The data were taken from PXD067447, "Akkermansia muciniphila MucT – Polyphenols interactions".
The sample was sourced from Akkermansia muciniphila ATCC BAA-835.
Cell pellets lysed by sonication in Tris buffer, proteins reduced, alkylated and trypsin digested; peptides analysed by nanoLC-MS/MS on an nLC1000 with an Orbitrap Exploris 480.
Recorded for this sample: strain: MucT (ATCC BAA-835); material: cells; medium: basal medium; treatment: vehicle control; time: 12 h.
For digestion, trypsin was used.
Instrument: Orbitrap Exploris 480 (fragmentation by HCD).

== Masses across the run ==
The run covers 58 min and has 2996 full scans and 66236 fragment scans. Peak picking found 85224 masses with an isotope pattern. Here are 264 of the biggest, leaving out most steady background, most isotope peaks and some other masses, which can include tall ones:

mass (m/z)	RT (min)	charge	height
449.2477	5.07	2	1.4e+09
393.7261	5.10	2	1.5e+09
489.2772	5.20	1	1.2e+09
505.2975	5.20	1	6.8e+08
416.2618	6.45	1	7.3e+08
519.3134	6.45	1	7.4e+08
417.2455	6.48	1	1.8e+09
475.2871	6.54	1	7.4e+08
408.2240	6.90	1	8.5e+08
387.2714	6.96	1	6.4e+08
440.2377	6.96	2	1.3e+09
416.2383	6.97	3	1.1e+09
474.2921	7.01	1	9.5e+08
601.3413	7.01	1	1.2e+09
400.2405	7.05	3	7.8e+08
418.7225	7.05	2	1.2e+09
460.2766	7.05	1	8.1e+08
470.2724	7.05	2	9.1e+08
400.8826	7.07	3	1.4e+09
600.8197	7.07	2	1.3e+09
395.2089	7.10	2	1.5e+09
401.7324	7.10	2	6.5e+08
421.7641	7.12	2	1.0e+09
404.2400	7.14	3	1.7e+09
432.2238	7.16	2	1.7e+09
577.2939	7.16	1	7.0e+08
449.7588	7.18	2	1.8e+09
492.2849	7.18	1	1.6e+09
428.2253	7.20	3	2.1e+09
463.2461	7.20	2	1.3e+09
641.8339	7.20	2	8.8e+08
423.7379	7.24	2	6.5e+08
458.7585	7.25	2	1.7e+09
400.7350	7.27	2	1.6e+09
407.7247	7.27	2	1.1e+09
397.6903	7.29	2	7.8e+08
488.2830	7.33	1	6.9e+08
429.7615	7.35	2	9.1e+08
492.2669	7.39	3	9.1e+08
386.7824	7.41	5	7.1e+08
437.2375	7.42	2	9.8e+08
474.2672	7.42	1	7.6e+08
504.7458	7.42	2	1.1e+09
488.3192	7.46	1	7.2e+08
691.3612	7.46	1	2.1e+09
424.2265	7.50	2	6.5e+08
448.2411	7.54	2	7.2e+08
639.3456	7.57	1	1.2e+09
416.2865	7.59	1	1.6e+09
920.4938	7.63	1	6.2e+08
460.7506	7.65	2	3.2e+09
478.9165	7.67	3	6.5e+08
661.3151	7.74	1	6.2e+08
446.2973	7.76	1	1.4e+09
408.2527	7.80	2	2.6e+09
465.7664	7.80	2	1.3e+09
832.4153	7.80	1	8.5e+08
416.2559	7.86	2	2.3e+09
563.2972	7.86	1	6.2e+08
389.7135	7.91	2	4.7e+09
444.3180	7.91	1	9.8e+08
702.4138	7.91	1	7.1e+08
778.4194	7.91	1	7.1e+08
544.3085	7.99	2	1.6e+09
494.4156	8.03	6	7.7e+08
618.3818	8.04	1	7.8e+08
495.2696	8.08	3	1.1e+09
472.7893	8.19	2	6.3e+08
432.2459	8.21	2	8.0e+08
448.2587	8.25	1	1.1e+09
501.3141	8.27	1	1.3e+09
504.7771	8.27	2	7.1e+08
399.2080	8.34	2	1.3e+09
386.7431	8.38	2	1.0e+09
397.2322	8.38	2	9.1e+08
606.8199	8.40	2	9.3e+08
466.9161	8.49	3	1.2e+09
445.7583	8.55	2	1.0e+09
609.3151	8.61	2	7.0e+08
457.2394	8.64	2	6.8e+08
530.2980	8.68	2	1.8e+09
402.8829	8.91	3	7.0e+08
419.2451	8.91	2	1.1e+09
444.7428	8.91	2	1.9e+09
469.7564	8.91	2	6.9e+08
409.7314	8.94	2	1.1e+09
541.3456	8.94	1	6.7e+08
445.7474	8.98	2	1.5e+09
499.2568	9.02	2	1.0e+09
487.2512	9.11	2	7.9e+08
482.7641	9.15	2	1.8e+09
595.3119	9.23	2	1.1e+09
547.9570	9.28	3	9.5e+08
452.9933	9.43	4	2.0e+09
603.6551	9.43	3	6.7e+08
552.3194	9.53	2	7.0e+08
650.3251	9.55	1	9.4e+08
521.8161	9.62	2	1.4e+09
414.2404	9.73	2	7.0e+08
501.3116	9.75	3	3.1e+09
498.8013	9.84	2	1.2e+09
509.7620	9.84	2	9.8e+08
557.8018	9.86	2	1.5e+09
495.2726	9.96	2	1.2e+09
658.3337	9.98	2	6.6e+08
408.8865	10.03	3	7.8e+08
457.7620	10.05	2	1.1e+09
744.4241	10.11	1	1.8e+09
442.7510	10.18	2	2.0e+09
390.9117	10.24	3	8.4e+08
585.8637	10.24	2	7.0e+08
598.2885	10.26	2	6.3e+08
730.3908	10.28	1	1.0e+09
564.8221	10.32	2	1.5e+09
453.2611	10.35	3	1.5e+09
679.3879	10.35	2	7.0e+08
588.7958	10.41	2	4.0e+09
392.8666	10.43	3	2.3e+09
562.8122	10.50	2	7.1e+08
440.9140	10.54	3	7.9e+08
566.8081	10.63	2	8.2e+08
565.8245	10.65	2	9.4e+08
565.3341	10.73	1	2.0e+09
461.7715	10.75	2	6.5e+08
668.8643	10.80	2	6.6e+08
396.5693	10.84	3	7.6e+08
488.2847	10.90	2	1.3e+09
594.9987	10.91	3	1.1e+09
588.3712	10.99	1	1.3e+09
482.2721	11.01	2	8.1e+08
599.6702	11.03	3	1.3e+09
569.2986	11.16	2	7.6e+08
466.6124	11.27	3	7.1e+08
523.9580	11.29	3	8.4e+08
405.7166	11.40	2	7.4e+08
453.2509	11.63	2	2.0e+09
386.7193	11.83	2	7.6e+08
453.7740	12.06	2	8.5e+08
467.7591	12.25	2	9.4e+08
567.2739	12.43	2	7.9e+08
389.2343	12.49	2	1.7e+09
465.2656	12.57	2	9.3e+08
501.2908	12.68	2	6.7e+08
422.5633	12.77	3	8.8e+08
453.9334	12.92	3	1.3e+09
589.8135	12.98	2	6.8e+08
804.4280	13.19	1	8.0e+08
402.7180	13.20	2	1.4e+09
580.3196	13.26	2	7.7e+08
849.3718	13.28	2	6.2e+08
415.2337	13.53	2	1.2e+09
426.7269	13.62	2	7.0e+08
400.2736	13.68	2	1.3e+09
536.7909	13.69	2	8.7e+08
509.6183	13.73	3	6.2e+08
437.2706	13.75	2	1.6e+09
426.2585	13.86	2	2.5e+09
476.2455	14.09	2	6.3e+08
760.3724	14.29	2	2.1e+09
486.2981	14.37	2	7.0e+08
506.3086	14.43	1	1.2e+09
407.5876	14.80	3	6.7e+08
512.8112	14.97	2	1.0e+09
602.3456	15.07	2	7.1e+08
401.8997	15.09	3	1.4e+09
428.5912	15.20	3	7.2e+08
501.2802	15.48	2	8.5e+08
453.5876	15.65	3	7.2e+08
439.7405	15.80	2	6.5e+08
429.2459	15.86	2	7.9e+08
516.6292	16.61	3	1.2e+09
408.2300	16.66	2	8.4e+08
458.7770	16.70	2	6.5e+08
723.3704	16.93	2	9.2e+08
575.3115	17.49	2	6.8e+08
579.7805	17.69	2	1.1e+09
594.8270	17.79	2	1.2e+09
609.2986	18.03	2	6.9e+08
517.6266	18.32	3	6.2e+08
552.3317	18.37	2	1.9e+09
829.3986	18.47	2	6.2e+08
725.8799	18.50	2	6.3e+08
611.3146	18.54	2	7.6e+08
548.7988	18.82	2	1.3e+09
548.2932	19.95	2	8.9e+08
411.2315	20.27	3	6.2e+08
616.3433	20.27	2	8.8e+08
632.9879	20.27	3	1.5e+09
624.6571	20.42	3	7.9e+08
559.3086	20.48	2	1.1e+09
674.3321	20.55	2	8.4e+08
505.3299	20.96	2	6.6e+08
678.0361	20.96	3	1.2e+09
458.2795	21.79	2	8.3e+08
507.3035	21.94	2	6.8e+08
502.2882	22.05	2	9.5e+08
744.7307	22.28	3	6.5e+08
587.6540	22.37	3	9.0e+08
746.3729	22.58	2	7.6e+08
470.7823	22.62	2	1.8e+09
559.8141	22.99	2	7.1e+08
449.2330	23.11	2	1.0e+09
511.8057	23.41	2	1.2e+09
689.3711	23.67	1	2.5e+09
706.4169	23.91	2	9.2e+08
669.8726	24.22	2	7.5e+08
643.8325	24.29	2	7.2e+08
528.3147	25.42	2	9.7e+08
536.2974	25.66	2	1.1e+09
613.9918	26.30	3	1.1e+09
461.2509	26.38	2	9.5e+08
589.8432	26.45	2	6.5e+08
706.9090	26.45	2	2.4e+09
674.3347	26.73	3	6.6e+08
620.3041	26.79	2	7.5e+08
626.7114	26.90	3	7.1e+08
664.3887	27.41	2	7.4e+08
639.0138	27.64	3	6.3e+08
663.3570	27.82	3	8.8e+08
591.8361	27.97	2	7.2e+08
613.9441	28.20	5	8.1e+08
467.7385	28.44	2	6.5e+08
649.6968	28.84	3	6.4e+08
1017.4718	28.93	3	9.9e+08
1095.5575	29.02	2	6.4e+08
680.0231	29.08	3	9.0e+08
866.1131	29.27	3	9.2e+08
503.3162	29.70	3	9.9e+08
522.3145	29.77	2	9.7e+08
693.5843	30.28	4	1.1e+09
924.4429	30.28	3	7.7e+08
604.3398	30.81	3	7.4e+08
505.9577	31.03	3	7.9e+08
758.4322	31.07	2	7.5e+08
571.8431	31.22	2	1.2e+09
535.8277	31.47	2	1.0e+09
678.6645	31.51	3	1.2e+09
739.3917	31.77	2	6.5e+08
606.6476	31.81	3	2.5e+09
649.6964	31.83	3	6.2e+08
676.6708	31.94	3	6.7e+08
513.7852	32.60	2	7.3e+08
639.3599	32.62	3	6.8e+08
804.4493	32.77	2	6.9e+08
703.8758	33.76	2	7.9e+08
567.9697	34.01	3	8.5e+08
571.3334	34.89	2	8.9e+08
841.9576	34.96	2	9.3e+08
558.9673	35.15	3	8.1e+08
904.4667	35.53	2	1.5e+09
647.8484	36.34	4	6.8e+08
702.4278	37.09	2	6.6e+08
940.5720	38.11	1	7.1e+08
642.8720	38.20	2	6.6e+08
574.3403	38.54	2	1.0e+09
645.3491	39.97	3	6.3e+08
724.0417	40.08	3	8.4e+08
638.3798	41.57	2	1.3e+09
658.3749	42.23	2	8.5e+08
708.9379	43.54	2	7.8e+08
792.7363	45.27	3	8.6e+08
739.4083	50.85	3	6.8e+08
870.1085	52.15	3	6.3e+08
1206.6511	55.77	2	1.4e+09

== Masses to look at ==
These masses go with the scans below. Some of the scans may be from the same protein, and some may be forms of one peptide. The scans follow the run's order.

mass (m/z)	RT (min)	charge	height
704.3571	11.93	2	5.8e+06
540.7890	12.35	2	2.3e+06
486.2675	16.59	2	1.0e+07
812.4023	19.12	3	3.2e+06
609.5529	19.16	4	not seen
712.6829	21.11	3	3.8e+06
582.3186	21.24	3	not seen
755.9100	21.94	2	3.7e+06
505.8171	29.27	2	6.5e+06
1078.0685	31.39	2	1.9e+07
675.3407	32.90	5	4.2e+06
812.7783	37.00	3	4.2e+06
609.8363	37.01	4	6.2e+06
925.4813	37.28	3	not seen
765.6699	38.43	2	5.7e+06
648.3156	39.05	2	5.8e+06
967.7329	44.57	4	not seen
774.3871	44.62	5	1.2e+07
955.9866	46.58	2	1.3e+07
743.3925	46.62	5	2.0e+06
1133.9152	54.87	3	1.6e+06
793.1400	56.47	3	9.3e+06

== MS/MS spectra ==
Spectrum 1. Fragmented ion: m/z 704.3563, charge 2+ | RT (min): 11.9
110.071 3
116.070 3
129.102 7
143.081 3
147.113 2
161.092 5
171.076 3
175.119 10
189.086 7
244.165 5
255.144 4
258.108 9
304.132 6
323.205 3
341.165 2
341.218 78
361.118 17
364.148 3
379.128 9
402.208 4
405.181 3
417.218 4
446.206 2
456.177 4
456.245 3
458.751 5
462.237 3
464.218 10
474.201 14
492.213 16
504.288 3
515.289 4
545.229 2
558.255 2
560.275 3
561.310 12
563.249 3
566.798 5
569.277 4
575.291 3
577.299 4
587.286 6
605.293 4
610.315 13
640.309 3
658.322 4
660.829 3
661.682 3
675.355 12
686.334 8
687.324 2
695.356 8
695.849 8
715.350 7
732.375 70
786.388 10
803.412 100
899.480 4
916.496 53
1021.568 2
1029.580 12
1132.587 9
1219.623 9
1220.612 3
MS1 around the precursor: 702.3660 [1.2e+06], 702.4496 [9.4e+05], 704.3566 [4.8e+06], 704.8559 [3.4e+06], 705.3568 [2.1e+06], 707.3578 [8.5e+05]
Peak annotations: 175.119 y1, 504.288 y5, 561.310 y6, 675.355 y7, 732.375 y8, 803.412 y9, 402.208 y9^2, 916.496 y10, 458.751 y10^2, 1029.580 y11, 515.289 y11^2, 1132.587 y12, 566.798 y12^2, 1219.623 y13, 610.315 y13^2, 189.086 b2, 379.128 b4, 492.213 b5, 605.293 b6, 786.388 y9-NH3, 171.076 b2-H2O, 258.108 b3-H2O, 361.118 b4-H2O, 474.201 b5-H2O, 587.286 b6-H2O, 658.322 b7-H2O, 715.350 b8-H2O, 161.092 a2, 464.218 a5, 577.299 a6, 304.132 internal SCL, 405.181 internal TSCL, 417.218 internal SCLL
Candidates, best first: {"STSCLLAGNGGGSKR": 0.99}
From: DNA ligase (ligA, B2UL69)

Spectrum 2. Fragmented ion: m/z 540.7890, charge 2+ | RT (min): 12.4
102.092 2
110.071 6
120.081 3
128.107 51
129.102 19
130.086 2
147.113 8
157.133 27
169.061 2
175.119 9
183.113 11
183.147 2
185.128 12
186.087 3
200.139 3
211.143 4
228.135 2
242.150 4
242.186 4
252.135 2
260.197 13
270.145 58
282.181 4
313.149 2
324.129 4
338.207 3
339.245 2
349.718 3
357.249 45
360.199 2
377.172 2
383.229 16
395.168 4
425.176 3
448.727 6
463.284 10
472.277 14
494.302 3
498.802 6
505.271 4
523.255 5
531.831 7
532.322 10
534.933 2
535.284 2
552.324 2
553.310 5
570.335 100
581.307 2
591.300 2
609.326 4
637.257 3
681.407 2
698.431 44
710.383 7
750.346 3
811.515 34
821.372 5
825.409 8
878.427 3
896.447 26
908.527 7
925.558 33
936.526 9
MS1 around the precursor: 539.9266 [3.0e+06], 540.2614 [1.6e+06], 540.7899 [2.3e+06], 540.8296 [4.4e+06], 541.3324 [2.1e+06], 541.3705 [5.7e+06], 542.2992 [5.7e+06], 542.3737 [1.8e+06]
Peak annotations: 147.113 y1, 260.197 y2, 472.277 y4, 710.383 y6, 825.409 y7, 896.447 y8, 448.727 y8^2, 505.271 y9^2, 185.128 b2, 821.372 b8, 129.102 y1-H2O, 130.086 y1-NH3, 242.186 y2-H2O, 157.133 a2, 425.176 internal ADTH, 110.071 Imm-H
Candidates, best first: {"ALADTHPDLK": 0.99}
From: DNA ligase (ligA, B2UL69)

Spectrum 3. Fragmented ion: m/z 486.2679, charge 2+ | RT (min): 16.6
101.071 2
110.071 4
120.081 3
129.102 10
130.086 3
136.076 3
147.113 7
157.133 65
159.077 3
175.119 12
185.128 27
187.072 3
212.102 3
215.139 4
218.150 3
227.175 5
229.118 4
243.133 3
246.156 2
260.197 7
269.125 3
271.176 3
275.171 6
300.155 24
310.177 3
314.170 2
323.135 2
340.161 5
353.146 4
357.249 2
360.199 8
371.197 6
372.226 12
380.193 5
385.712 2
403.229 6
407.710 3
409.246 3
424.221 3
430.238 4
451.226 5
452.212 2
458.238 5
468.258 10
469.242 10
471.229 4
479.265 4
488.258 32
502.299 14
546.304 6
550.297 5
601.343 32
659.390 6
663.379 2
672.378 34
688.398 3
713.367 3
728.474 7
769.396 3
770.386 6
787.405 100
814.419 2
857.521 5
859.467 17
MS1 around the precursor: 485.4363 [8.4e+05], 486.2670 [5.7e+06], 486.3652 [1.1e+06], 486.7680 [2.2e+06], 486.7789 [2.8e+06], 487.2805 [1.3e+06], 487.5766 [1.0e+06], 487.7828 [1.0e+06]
Peak annotations: 175.119 y1, 246.156 y2, 360.199 y3, 488.258 y4, 601.343 y5, 672.378 y6, 787.405 y7, 185.128 b2, 300.155 b3, 371.197 b4, 471.229 y4-NH3, 769.396 y7-H2O, 770.386 y7-NH3, 157.133 a2, 159.077 internal DA-CO, 187.072 internal DA, 229.118 internal LD, 101.071 Imm-Q
Candidates, best first: {"ALDALQNAR": 0.99}
From: DNA ligase (ligA, B2UL69)
Apparently also in the isolation window: LAELHVYK/2 at m/z 486.78, with 147.113 y1, 310.177 y2, 314.170 b3, 409.246 y3, 546.304 y4, 659.390 y5, 663.379 b6, 859.467 y7

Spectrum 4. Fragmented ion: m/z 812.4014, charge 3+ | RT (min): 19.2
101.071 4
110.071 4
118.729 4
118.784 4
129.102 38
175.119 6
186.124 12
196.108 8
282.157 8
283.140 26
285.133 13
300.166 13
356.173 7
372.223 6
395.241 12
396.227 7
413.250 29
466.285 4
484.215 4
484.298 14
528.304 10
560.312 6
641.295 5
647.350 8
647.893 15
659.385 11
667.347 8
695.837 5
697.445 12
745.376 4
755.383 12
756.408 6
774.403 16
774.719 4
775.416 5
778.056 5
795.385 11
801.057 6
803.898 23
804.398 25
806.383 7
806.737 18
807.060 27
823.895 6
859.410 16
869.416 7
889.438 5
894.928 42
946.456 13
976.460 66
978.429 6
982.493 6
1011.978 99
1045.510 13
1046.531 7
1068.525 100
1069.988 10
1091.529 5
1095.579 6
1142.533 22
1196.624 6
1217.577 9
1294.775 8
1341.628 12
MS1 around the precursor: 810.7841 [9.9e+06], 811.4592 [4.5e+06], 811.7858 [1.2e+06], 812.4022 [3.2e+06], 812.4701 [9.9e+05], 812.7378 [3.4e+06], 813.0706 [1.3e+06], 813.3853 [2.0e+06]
Peak annotations: 175.119 y1, 560.312 y5, 659.385 y6, 774.403 y7, 889.438 y8, 946.456 y9, 1217.577 y12, 823.895 y16^2, 859.410 y17^2, 894.928 y18^2, 976.460 y19^2, 1011.978 y20^2, 1068.525 y21^2, 755.383 y22^3, 300.166 b3, 413.250 b4, 647.350 b6, 695.837 b14^2, 745.376 b15^2, 756.408 y7-H2O, 1142.533 y11-H2O, 282.157 b3-H2O, 283.140 b3-NH3, 395.241 b4-H2O, 396.227 b4-NH3, 466.285 b5-H2O, 806.737 prec-NH3^3, 186.124 internal GK
Candidates, best first: {"NGKLAYAATRGDGDVGDDVTANVR": 0.99}
From: DNA ligase (ligA, B2UL69)

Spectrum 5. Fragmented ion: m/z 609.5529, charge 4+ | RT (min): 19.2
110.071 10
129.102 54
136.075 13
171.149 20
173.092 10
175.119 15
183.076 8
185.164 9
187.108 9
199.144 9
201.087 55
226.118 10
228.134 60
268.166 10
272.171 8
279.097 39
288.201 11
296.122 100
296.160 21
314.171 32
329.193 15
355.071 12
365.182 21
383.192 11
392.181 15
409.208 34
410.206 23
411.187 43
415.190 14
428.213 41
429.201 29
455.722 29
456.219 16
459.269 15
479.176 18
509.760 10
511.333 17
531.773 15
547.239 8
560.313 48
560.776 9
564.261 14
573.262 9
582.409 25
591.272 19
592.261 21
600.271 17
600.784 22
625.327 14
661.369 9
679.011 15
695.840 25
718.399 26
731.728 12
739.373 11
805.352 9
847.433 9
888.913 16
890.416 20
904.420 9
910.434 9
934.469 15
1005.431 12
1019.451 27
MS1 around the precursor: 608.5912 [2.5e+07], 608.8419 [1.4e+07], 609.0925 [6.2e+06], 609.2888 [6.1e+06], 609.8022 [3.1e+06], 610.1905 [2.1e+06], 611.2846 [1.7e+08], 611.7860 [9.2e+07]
Same neutral mass as scan 4, in a different charge state and at about the same time. Shared peaks include scan 4's b14^2, y1 and y5.
Peak annotations: 175.119 y1, 459.269 y4, 560.313 y5, 695.840 b14^2, 888.913 b18^2, 600.784 y12-NH3^2, 272.171 a3, 136.075 Imm-Y
Candidates, best first: {"NGKLAYAATRGDGDVGDDVTANVR": 0.90}
From: DNA ligase (ligA, B2UL69)

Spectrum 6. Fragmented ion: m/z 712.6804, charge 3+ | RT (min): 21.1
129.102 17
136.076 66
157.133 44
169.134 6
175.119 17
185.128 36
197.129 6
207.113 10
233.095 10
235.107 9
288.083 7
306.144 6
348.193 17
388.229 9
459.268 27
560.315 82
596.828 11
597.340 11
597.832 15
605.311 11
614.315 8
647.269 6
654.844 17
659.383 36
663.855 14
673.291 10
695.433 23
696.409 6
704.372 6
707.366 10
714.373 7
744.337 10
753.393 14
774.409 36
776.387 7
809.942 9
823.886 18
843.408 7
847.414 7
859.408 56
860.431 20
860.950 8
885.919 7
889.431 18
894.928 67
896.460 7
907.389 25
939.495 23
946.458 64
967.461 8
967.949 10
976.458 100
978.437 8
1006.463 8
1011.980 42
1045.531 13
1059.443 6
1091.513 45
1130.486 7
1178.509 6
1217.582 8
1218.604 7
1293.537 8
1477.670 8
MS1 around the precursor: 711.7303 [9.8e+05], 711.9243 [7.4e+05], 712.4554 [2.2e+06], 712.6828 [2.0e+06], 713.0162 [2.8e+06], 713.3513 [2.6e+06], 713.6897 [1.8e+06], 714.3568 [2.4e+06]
Relative to scan 4, this peptide measures about 299.16 Da lighter. Recurring here: scan 4's y8, y9, y12, y16^2, y17^2, y18^2, y19^2 and y20^2. Moved by the same mass: scan 4's b6 to 348.193 (b3 here).
Peak annotations: 175.119 y1, 388.229 y3, 459.268 y4, 560.315 y5, 659.383 y6, 774.409 y7, 889.431 y8, 946.458 y9, 1045.531 y10, 1217.582 y12, 823.886 y16^2, 859.408 y17^2, 894.928 y18^2, 976.458 y19^2, 1011.980 y20^2, 185.128 b2, 348.193 b3, 1091.513 b11, 885.919 y18-H2O^2, 967.461 y19-H2O^2, 967.949 y19-NH3^2, 157.133 a2, 207.113 internal AY-CO, 235.107 internal AY, 288.083 internal DGD, 306.144 internal AYA, 136.076 Imm-Y
Candidates, best first: {"LAYAATRGDGDVGDDVTANVR": 0.99}
From: DNA ligase (ligA, B2UL69)

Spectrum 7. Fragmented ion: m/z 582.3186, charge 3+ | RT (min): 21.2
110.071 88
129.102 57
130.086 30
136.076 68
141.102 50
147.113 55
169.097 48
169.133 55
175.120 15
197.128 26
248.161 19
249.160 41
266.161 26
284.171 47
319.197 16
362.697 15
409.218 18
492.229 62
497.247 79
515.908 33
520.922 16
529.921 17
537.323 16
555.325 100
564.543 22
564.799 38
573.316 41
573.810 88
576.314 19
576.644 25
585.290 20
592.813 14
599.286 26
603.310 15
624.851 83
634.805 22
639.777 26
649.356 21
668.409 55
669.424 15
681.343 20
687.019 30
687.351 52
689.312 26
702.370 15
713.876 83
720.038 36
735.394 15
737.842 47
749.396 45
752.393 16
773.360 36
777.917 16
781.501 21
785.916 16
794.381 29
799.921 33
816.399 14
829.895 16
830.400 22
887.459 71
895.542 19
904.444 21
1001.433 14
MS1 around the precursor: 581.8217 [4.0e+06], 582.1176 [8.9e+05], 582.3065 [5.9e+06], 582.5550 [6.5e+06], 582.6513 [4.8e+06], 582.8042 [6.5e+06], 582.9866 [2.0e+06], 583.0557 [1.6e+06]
Peak annotations: 147.113 y1, 248.161 y2, 319.197 y3, 624.851 y11^2, 497.247 b4, 362.697 b6^2, 592.813 b10^2, 649.356 b11^2, 713.876 b12^2, 749.396 b13^2, 799.921 b14^2, 129.102 y1-H2O, 130.086 y1-NH3, 785.916 y14-H2O^2, 576.314 prec-H2O^3, 576.644 prec-NH3^3, 136.076 Imm-Y
Candidates, best first: {"RPQDARPYSILEATK": 0.99}
From: DNA ligase (ligA, B2UL69)

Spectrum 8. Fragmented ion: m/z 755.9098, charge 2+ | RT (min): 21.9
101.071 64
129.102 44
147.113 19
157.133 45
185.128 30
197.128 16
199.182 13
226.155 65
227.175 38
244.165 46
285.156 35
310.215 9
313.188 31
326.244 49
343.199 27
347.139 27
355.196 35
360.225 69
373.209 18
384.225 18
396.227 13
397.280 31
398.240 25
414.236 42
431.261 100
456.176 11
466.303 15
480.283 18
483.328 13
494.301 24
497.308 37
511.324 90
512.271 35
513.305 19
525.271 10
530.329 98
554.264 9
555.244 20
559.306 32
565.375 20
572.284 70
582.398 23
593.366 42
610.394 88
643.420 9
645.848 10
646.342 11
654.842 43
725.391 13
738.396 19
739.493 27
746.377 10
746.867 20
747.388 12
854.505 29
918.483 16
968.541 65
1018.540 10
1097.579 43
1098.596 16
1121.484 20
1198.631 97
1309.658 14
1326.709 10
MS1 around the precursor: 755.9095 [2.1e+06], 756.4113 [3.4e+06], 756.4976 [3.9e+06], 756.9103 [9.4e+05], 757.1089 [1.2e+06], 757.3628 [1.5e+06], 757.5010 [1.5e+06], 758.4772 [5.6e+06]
Peak annotations: 147.113 y1, 244.165 y2, 373.209 y3, 559.306 y5, 854.505 y8, 968.541 y9, 1097.579 y10, 1198.631 y11, 185.128 b2, 313.188 b3, 414.236 b4, 129.102 y1-H2O, 226.155 y2-H2O, 355.196 y3-H2O, 738.396 y7-NH3, 1309.658 y12-NH3, 654.842 y12-H2O^2, 396.227 b4-H2O, 525.271 b5-H2O, 157.133 a2, 747.388 prec-NH3^2, 343.199 internal LQT, 512.271 internal PVSVE, 101.071 Imm-Q
Candidates, best first: {"ALQTENVPVSVEPK": 0.99}
From: DNA ligase (ligA, B2UL69)

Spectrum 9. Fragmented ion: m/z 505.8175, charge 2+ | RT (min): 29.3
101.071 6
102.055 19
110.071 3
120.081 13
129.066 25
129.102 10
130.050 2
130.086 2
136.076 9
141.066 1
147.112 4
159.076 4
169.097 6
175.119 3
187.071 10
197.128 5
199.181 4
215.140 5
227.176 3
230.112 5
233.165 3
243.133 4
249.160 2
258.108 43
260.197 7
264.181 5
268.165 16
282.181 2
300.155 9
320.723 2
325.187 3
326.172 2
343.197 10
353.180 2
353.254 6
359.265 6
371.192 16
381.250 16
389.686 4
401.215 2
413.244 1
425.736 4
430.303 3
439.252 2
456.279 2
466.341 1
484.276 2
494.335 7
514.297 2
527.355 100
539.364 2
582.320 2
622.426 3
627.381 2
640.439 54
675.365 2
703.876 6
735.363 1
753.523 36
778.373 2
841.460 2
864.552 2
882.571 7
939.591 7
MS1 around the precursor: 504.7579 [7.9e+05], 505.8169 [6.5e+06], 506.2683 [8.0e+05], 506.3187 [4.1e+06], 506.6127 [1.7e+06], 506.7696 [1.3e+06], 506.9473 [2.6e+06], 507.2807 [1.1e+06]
Peak annotations: 147.112 y1, 260.197 y2, 359.265 y3, 430.303 y4, 527.355 y5, 264.181 y5^2, 640.439 y6, 320.723 y6^2, 753.523 y7, 882.571 y8, 939.591 y9, 129.066 b2, 258.108 b3, 371.192 b4, 484.276 b5, 129.102 y1-H2O, 130.086 y1-NH3, 864.552 y8-H2O, 353.180 b4-H2O, 101.071 a2, 230.112 a3, 343.197 a4, 456.279 a5, 159.076 internal GE-CO, 169.097 internal PA, 187.071 internal GE, 199.181 internal II-CO, 215.140 internal EI-CO, 227.176 internal II, 243.133 internal EI, 268.165 internal PAV, 282.181 internal IPA, 300.155 internal GEI, 381.250 internal IPAV, 102.055 Imm-E
Candidates, best first: {"AGEIIPAVLK": 0.99}
From: DNA ligase (ligA, B2UL69)

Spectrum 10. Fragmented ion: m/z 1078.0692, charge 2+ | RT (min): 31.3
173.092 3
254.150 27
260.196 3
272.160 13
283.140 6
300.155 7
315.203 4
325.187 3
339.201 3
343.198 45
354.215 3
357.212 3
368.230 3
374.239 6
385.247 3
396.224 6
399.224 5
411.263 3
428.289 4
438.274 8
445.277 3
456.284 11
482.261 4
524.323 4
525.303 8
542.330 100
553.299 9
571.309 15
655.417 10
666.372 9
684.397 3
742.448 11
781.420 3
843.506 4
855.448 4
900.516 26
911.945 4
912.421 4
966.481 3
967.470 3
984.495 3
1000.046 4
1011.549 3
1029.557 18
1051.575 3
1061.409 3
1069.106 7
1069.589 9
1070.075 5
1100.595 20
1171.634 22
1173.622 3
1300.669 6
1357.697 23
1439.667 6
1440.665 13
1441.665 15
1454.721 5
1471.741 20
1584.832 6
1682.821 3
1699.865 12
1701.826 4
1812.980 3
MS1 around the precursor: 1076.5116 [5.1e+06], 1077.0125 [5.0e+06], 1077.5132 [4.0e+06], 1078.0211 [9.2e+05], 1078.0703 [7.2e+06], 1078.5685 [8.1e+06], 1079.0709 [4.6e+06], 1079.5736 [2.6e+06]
Peak annotations: 260.196 y2, 374.239 y3, 445.277 y4, 542.330 y5, 655.417 y6, 742.448 y7, 843.506 y8, 900.516 y9, 1029.557 y10, 1100.595 y11, 1171.634 y12, 1300.669 y13, 1357.697 y14, 1471.741 y15, 1584.832 y16, 1699.865 y17, 173.092 b2, 272.160 b3, 343.198 b4, 456.284 b5, 571.309 b6, 684.397 b7, 855.448 b9, 984.495 b10, 357.212 y3-NH3, 525.303 y5-NH3, 1011.549 y10-H2O, 1454.721 y15-NH3, 1682.821 y17-NH3, 254.150 b3-H2O, 325.187 b4-H2O, 438.274 b5-H2O, 553.299 b6-H2O, 781.420 b8-NH3, 966.481 b10-H2O, 967.470 b10-NH3, 315.203 a4, 428.289 a5, 283.140 internal PAN, 300.155 internal AID, 385.247 internal TVAI, 396.224 internal LPAN, 399.224 internal VAID
Candidates, best first: {"ATVAIDLNGEAAEGTSLPANLK": 0.99}
From: PEP-CTERM protein-sorting domain-containing protein (Amuc_1266, B2URK6)

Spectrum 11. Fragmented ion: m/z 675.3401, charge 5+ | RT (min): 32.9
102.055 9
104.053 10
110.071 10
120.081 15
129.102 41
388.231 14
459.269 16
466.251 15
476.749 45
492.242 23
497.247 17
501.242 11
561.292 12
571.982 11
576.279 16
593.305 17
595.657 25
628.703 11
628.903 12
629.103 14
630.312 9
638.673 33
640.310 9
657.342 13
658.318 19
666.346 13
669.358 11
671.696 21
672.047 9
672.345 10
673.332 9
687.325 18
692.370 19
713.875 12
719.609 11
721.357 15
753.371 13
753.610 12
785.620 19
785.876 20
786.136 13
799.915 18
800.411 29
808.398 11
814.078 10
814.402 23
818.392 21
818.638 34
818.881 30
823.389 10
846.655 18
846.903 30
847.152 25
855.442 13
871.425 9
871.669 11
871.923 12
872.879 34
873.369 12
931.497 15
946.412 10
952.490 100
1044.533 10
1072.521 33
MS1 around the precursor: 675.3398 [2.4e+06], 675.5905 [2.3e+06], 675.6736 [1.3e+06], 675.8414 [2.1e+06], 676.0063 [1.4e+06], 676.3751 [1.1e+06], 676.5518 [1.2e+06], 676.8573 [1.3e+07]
Relative to scan 7, the neutral mass is about 1627.73 Da heavier. Recurring here: that scan's b4, b12^2 and b14^2.
Peak annotations: 721.357 y6, 931.497 y8, 466.251 y8^2, 687.325 y13^2, 497.247 b4, 713.875 b12^2, 799.915 b14^2, 129.102 y1-H2O, 855.442 b15-NH3^2, 102.055 Imm-E, 104.053 Imm-M, 800.411 b14^2 isotope
Candidates, best first: {"RPQDARPYSILEATKGLCPACGNPIMKEEGK": 0.60, "another sequence or form": 0.40}
From: DNA ligase (ligA, B2UL69), if the peptide is right

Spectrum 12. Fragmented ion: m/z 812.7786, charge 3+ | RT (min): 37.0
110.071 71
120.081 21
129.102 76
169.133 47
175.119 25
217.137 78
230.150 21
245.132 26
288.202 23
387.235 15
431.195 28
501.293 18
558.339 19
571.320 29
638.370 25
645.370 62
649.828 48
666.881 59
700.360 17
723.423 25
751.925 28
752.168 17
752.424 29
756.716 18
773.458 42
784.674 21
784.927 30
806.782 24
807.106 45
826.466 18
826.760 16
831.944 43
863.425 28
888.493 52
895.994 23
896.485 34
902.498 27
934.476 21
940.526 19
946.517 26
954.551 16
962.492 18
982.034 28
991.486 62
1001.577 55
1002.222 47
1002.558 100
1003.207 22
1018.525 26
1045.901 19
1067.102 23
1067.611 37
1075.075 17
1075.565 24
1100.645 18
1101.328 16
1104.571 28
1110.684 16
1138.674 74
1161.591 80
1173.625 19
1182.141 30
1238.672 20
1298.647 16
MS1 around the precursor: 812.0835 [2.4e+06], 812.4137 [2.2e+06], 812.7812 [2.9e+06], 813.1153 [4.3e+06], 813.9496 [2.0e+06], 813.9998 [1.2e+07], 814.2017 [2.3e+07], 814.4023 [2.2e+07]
Peak annotations: 175.119 y1, 288.202 y2, 571.320 y5, 700.360 y6, 863.425 y7, 991.486 y9, 1104.571 y10, 1161.591 y11, 1298.647 y12, 649.828 y12^2, 954.551 b9, 1138.674 b11, 638.370 b12^2, 666.881 b13^2, 723.423 b14^2, 1110.684 a11, 807.106 prec-NH3^3, 110.071 Imm-H, 120.081 Imm-F
Candidates, best first: {"QVAARPLAFLAHGLGAYEGPELR": 0.99}
From: DNA ligase (ligA, B2UL69)
Apparently also in the isolation window: IMGEITKITEGIATKGNYDLVLDKSAQALR/4 at m/z 812.95, with 245.132 b2, 431.195 b4, 558.339 y5, 645.370 y6, 773.458 y7, 888.493 y8, 1001.577 y9, 1100.645 y10, 1173.625 b11

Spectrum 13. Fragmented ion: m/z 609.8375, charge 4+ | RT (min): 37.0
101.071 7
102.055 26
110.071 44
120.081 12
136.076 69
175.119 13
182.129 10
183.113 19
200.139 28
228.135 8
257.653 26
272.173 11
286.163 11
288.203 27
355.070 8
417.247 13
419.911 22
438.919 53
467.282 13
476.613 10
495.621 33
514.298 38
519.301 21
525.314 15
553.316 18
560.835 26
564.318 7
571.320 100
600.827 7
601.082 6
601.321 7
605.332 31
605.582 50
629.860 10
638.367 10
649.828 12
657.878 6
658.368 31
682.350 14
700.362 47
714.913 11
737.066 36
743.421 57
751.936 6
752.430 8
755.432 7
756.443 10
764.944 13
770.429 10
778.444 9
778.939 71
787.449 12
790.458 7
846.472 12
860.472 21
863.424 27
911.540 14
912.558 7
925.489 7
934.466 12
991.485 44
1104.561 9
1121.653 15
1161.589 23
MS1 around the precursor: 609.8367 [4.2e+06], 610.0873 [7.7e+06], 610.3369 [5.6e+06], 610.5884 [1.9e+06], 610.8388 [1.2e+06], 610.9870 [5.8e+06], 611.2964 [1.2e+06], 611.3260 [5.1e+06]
The same neutral mass as scan 12, in a different charge state and at about the same time. The peaks in common include that scan's y2, y5, y6, y7, y9, y10, y11 and y12^2.
Peak annotations: 175.119 y1, 288.203 y2, 417.247 y3, 514.298 y4, 257.653 y4^2, 571.320 y5, 286.163 y5^2, 700.362 y6, 863.424 y7, 934.466 y8, 991.485 y9, 1104.561 y10, 1161.589 y11, 649.828 y12^2, 737.066 y21^3, 228.135 b2, 638.367 b12^2, 751.936 b15^2, 787.449 b16^2, 682.350 y6-H2O, 790.458 b8-NH3, 1121.653 b11-NH3, 560.835 b11-H2O^2, 629.860 b12-NH3^2, 657.878 b13-H2O^2, 658.368 b13-NH3^2, 714.913 b14-NH3^2, 743.421 b15-NH3^2, 778.444 b16-H2O^2, 778.939 b16-NH3^2, 860.472 b17-NH3^2, 101.071 a1, 200.139 a2, 605.582 prec-NH3^4, 102.055 Imm-E, 110.071 Imm-H, 120.081 Imm-F, 136.076 Imm-Y
Candidates, best first: {"QVAARPLAFLAHGLGAYEGPELR": 0.99}
From: DNA ligase (ligA, B2UL69)

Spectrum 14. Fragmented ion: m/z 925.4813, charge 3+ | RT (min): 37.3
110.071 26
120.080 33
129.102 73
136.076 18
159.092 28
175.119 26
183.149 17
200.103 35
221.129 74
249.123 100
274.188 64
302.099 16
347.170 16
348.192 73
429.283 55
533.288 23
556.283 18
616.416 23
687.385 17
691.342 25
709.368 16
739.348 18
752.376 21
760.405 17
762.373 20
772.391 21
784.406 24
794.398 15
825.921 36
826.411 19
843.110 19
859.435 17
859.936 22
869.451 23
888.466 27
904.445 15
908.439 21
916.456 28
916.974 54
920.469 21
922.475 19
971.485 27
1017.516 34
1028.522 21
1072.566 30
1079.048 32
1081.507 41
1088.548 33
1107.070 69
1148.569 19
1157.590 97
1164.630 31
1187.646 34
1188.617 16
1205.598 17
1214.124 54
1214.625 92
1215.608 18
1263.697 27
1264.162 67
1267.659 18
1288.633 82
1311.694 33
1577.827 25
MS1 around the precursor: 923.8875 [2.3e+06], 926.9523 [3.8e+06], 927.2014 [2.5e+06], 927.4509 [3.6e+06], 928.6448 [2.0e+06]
Peak annotations: 556.283 y6, 859.435 y15^2, 971.485 y17^2, 1107.070 y20^2, 1157.590 y21^2, 1214.124 y22^2, 249.123 b2, 348.192 b3, 129.102 y1-H2O, 1148.569 y21-H2O^2, 1205.598 y22-NH3^2, 859.936 b15-NH3^2, 221.129 a2, 110.071 Imm-H, 120.080 Imm-F, 136.076 Imm-Y, 1214.625 y22^2 isotope
Candidates, best first: {"TFVITGTLSHPRDYFEQLIASHGGK": 0.90}
From: DNA ligase (ligA, B2UL69)

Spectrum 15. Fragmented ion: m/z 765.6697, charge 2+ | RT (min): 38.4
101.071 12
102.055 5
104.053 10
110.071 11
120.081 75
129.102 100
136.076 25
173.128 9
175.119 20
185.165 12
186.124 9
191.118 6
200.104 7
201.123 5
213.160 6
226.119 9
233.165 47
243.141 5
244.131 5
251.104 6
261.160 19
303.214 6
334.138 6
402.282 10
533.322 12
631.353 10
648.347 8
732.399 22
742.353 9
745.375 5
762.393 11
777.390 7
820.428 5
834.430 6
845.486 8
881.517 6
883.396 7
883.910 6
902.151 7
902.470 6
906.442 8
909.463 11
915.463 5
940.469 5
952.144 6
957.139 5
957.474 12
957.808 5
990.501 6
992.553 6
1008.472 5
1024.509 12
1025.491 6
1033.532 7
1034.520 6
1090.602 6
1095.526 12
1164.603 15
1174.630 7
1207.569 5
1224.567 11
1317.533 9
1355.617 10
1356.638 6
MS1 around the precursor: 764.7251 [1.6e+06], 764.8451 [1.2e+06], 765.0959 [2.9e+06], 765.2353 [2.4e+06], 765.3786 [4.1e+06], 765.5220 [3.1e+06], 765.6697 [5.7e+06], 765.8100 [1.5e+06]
Peak annotations: no assignments
Candidates, best first: no peptide assigned

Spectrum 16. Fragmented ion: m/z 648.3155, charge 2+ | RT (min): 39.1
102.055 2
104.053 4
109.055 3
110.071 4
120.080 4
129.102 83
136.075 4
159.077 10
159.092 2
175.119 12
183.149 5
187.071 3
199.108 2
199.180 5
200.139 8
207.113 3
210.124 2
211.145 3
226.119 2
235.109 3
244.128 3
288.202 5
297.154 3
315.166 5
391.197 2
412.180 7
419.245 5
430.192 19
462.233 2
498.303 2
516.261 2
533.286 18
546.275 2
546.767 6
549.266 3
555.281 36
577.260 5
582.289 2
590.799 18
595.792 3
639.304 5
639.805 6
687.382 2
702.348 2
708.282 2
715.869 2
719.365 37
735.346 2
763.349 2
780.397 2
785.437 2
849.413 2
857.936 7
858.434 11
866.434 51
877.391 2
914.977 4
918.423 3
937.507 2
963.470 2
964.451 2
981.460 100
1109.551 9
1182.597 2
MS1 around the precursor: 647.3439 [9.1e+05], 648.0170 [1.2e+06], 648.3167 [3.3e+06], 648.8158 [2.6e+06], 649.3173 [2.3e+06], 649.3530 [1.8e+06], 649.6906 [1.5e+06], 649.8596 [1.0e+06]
Peak annotations: 175.119 y1, 288.202 y2, 419.245 y3, 533.286 y4, 719.365 y5, 866.434 y6, 981.460 y7, 1109.551 y8, 555.281 y8^2, 590.799 y9^2, 187.071 b2, 315.166 b3, 430.192 b4, 577.260 b5, 877.391 b7, 516.261 y4-NH3, 849.413 y6-NH3, 546.275 y8-H2O^2, 546.767 y8-NH3^2, 582.289 y9-NH3^2, 297.154 b3-H2O, 412.180 b4-H2O, 159.077 a2, 549.266 a5, 639.304 prec-H2O^2, 639.805 prec-NH3^2, 200.139 internal AK, 244.128 internal KD, 391.197 internal KDF, 462.233 internal AKDF, 104.053 Imm-M, 120.080 Imm-F, 159.092 Imm-W
Candidates, best first: {"DAKDFWNMLR": 0.99}
From: DNA ligase (ligA, B2UL69)

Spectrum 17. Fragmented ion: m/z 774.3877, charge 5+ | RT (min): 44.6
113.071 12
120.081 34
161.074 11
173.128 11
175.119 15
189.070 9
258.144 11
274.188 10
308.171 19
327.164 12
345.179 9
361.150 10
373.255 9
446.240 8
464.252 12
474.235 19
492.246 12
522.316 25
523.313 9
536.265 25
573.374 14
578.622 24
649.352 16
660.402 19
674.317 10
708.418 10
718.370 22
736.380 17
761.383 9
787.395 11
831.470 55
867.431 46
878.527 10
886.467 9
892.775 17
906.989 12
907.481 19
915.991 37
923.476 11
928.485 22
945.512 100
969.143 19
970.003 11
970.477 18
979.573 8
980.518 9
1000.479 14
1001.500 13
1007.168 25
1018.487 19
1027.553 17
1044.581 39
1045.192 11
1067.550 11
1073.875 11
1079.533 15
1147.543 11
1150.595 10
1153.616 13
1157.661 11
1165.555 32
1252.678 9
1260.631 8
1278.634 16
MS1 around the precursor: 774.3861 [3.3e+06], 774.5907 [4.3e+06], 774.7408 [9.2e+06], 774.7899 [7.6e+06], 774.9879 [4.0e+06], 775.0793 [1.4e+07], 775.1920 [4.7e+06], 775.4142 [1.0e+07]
Peak annotations: 175.119 y1, 1150.595 y9, 761.383 y12^2, 867.431 y14^2, 578.622 y14^3, 892.775 y22^3, 1007.168 y25^3, 1073.875 y27^3, 308.171 b3, 536.265 b5, 649.352 b6, 736.380 b7, 1079.533 b10, 1018.487 b18^2, 718.370 b7-H2O, 831.470 b8-H2O, 1165.555 b21-NH3^2, 120.081 Imm-F
Candidates, best first: {"HAVPMLSIDDIFEQRDAPVPDEELAEFYHKLSR": 0.90}
From: DNA ligase (ligA, B2UL69)
Apparently also in the isolation window: SGISFPEGATAFLVNGNSSLVVR/3 at m/z 774.74, with 258.144 b3, 274.188 y2, 345.179 b4, 373.255 y3, 492.246 b5, 573.374 y5, 660.402 y6, 945.512 y9, 1044.581 y10, 1157.661 y11, 1278.634 b13

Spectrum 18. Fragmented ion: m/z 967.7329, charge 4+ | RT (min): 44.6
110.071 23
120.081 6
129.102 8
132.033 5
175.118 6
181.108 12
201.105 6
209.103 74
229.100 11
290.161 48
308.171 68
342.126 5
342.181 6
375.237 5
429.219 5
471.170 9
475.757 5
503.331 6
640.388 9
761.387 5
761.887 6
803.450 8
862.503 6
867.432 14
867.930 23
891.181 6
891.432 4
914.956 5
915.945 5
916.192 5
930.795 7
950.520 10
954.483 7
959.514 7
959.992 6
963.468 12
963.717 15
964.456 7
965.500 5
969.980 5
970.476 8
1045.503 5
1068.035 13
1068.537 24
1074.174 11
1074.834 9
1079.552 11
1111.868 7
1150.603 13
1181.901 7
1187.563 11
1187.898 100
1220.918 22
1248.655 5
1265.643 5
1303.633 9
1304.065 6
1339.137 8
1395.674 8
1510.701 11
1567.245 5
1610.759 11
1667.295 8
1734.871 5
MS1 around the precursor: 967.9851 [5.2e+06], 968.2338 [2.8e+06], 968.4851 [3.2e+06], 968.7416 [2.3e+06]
Same neutral mass as scan 17, at another charge and at about the same time. The peaks in common include that scan's b3, y1, y9, y12^2 and y14^2.
Peak annotations: 175.118 y1, 375.237 y3, 503.331 y4, 640.388 y5, 803.450 y6, 950.520 y7, 475.757 y7^2, 1079.552 y8, 1150.603 y9, 761.387 y12^2, 867.432 y14^2, 965.500 y16^2, 1187.563 y30^3, 209.103 b2, 308.171 b3, 969.980 b17^2, 1068.035 b19^2, 290.161 b3-H2O, 1734.871 b15-H2O, 867.930 b15-H2O^2, 181.108 a2, 963.468 prec-NH3^4, 201.105 internal PM-CO, 229.100 internal PM, 429.219 internal PMLS, 471.170 internal PDEE, 110.071 Imm-H, 120.081 Imm-F, 761.887 y12^2 isotope, 963.717 prec-NH3^4 isotope, 970.476 b17^2 isotope, 1068.537 b19^2 isotope
Candidates, best first: {"HAVPMLSIDDIFEQRDAPVPDEELAEFYHKLSR": 0.90}
From: DNA ligase (ligA, B2UL69)

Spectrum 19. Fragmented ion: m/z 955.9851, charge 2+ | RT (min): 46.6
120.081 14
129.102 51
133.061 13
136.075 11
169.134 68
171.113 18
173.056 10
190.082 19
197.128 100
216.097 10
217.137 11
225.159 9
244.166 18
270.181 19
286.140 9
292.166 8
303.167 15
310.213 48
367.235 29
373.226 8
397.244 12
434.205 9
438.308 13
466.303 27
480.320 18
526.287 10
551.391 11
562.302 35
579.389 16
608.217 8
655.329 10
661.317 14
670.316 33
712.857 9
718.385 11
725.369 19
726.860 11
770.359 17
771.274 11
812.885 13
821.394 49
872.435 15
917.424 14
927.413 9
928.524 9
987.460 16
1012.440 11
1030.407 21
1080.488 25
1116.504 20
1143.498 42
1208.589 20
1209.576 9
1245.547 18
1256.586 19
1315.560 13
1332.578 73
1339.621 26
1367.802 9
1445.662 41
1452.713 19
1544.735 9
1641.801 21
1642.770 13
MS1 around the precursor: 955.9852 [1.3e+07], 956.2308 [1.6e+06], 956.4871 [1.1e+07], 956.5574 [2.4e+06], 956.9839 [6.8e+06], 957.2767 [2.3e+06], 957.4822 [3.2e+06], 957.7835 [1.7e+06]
Peak annotations: 133.061 y1, 190.082 y2, 303.167 y3, 434.205 y4, 562.302 y5, 725.369 y6, 872.435 y7, 987.460 y8, 1116.504 y9, 1245.547 y10, 1332.578 y11, 1445.662 y12, 1544.735 y13, 821.394 y14^2, 171.113 b2, 270.181 b3, 367.235 b4, 466.303 b5, 579.389 b6, 173.056 y2-NH3, 286.140 y3-NH3, 1315.560 y11-NH3, 812.885 y14-NH3^2, 438.308 a5, 551.391 a6, 169.134 internal VP-CO, 197.128 internal VP, 292.166 internal YK, 310.213 internal PVI, 373.226 internal KMI, 397.244 internal PVIS, 526.287 internal PVISE, 655.329 internal PVISEE, 120.081 Imm-F, 136.075 Imm-Y
Candidates, best first: {"LGVPVISEEDFYKMIGN": 0.99}
From: DNA ligase (ligA, B2UL69)

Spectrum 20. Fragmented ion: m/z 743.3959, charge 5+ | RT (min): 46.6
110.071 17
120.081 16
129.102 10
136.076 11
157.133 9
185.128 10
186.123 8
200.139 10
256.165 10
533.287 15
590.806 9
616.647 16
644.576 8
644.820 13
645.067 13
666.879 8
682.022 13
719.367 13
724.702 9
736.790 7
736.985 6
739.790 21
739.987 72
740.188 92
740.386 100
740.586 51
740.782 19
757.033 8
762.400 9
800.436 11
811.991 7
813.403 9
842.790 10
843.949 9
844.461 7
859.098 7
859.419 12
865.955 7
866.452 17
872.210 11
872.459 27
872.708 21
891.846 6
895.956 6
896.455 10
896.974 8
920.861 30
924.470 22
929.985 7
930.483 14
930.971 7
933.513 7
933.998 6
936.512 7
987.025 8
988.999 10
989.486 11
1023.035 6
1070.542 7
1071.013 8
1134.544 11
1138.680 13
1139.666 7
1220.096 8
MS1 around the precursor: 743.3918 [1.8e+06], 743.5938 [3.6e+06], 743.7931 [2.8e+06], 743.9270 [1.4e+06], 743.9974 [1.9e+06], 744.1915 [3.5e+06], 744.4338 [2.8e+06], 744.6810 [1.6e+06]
Against scan 16, this peptide measures about 2417.33 Da heavier. The peaks in common include scan 16's y4, y5 and y9^2.
Peak annotations: 533.287 y4, 719.367 y5, 590.806 y9^2, 895.956 y14^2, 924.470 y15^2, 616.647 y15^3, 988.999 y16^2, 1134.544 y19^2, 813.403 y21^3, 859.098 y22^3, 1138.680 b11, 666.879 b13^2, 933.513 b18^2, 200.139 a2, 739.790 prec-H2O^5, 739.987 prec-NH3^5, 110.071 Imm-H, 120.081 Imm-F, 136.076 Imm-Y, 740.188 prec-NH3^5 isotope, 740.386 prec-NH3^5 2nd isotope, 740.586 prec-NH3^5 3rd isotope, 896.455 y14^2 isotope
Candidates, best first: {"QVAARPLAFLAHGLGAYEGPELRDAKDFWNMLR": 0.90}
From: DNA ligase (ligA, B2UL69)

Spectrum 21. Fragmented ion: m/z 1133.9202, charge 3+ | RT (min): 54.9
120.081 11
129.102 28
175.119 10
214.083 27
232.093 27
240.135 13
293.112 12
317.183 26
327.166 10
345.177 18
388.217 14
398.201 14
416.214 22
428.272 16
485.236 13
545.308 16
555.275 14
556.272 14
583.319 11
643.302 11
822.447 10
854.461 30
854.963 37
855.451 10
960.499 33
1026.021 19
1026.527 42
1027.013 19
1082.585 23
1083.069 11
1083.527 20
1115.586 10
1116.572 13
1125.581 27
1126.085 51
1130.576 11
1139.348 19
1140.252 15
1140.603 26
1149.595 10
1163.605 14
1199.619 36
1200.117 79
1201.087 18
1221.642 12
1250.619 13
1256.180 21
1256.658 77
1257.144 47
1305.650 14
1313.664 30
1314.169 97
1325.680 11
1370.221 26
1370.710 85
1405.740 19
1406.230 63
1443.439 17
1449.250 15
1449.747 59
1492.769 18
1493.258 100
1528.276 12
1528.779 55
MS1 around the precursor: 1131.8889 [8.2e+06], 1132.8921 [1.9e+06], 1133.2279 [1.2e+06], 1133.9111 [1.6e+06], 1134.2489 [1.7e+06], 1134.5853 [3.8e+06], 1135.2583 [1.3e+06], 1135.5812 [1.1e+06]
Peak annotations: 175.119 y1, 428.272 y3, 854.461 y15^2, 960.499 y17^2, 1026.021 y18^2, 1126.085 y20^2, 1199.619 y21^2, 1313.664 y23^2, 1370.221 y24^2, 1405.740 y25^2, 1449.250 y26^2, 1492.769 y27^2, 1528.276 y28^2, 232.093 b3, 345.177 b4, 416.214 b5, 1149.595 b12, 1449.747 y13-NH3, 214.083 b3-H2O, 327.166 b4-H2O, 398.201 b5-H2O, 485.236 b6-H2O, 643.302 b8-H2O, 317.183 a4, 388.217 a5, 120.081 Imm-F, 854.963 y15^2 isotope, 1026.527 y18^2 isotope, 1200.117 y21^2 isotope
Candidates, best first: {"SSGLASSALDLFSLMPDQLANLNLGTPEEPRR": 0.90}
From: DNA ligase (ligA, B2UL69)

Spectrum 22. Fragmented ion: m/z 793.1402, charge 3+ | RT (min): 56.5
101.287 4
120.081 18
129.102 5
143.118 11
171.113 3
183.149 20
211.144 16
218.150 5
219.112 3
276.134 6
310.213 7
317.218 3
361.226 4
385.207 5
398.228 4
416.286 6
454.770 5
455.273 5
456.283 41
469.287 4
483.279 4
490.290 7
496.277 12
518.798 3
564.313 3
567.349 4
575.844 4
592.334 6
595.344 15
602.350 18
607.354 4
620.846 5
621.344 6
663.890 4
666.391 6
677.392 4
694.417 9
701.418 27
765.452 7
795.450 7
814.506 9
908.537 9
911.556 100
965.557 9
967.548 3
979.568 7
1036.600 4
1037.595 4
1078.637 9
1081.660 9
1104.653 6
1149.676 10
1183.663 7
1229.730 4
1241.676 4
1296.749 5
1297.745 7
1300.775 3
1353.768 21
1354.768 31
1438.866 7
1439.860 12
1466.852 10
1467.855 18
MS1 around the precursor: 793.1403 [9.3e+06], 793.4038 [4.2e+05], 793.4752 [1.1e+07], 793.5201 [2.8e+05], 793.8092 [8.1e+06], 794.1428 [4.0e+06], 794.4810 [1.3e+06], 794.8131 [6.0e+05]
Peak annotations: 218.150 y2, 317.218 y3, 416.286 y4, 602.350 y6, 701.418 y7, 814.506 y8, 911.556 y9, 456.283 y9^2, 1081.660 y11, 171.113 b2, 666.391 b6, 965.557 b8, 483.279 b8^2, 1078.637 b9, 1149.676 b10, 1296.749 b11, 1353.768 b12, 677.392 b12^2, 1466.852 b13, 129.102 y1-H2O, 908.537 b17-NH3^2, 143.118 a2, 183.149 internal LP-CO, 211.144 internal LP, 219.112 internal AF, 276.134 internal AFG, 310.213 internal PLV, 385.207 internal VGEV, 496.277 internal PLVGE, 595.344 internal PLVGEV, 795.450 internal PLERWL, 120.081 Imm-F, 1297.745 b11 isotope, 1354.768 b12 isotope, 1467.855 b13 isotope
Candidates, best first: {"GLPLERWLIAFGIPLVGEVVAK": 0.99}
From: DNA ligase (ligA, B2UL69)

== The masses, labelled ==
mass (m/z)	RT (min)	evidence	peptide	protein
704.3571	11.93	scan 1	STSCLLAGNGGGSKR	ligA
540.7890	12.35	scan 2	ALADTHPDLK	ligA
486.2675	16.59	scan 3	ALDALQNAR	ligA
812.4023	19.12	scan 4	NGKLAYAATRGDGDVGDDVTANVR	ligA
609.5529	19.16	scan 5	NGKLAYAATRGDGDVGDDVTANVR	ligA
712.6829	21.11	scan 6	LAYAATRGDGDVGDDVTANVR	ligA
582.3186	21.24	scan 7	RPQDARPYSILEATK	ligA
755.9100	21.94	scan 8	ALQTENVPVSVEPK	ligA
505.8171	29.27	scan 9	AGEIIPAVLK	ligA
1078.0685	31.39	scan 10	ATVAIDLNGEAAEGTSLPANLK	PEP-CTERM protein-sorting domain-containing protein (B2URK6)
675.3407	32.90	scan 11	RPQDARPYSILEATKGLCPACGNPIMKEEGK (uncertain)	ligA, if the peptide is right
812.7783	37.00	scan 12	QVAARPLAFLAHGLGAYEGPELR	ligA
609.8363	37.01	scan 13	QVAARPLAFLAHGLGAYEGPELR	ligA
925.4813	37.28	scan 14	TFVITGTLSHPRDYFEQLIASHGGK	ligA
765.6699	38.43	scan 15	unassigned	-
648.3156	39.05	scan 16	DAKDFWNMLR	ligA
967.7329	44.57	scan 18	HAVPMLSIDDIFEQRDAPVPDEELAEFYHKLSR	ligA
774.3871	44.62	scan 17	HAVPMLSIDDIFEQRDAPVPDEELAEFYHKLSR	ligA
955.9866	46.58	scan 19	LGVPVISEEDFYKMIGN	ligA
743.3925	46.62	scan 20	QVAARPLAFLAHGLGAYEGPELRDAKDFWNMLR	ligA
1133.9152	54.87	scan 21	SSGLASSALDLFSLMPDQLANLNLGTPEEPRR	ligA
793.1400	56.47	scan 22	GLPLERWLIAFGIPLVGEVVAK	ligA

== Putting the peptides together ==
- Scans 1, 2, 3, 4, 5, 6, 7, 8, 9, 12, 13, 14, 16, 17, 18, 19, 20, 21 and 22: 16 peptides of DNA ligase (ligA, B2UL69). These scans cover residues 116-162, 174-197, 260-292, 425-434, 440-454, 512-543, 552-592, 726-750, 758-772 and 778-794 of its 794 residues. Scan 11 may belong here too.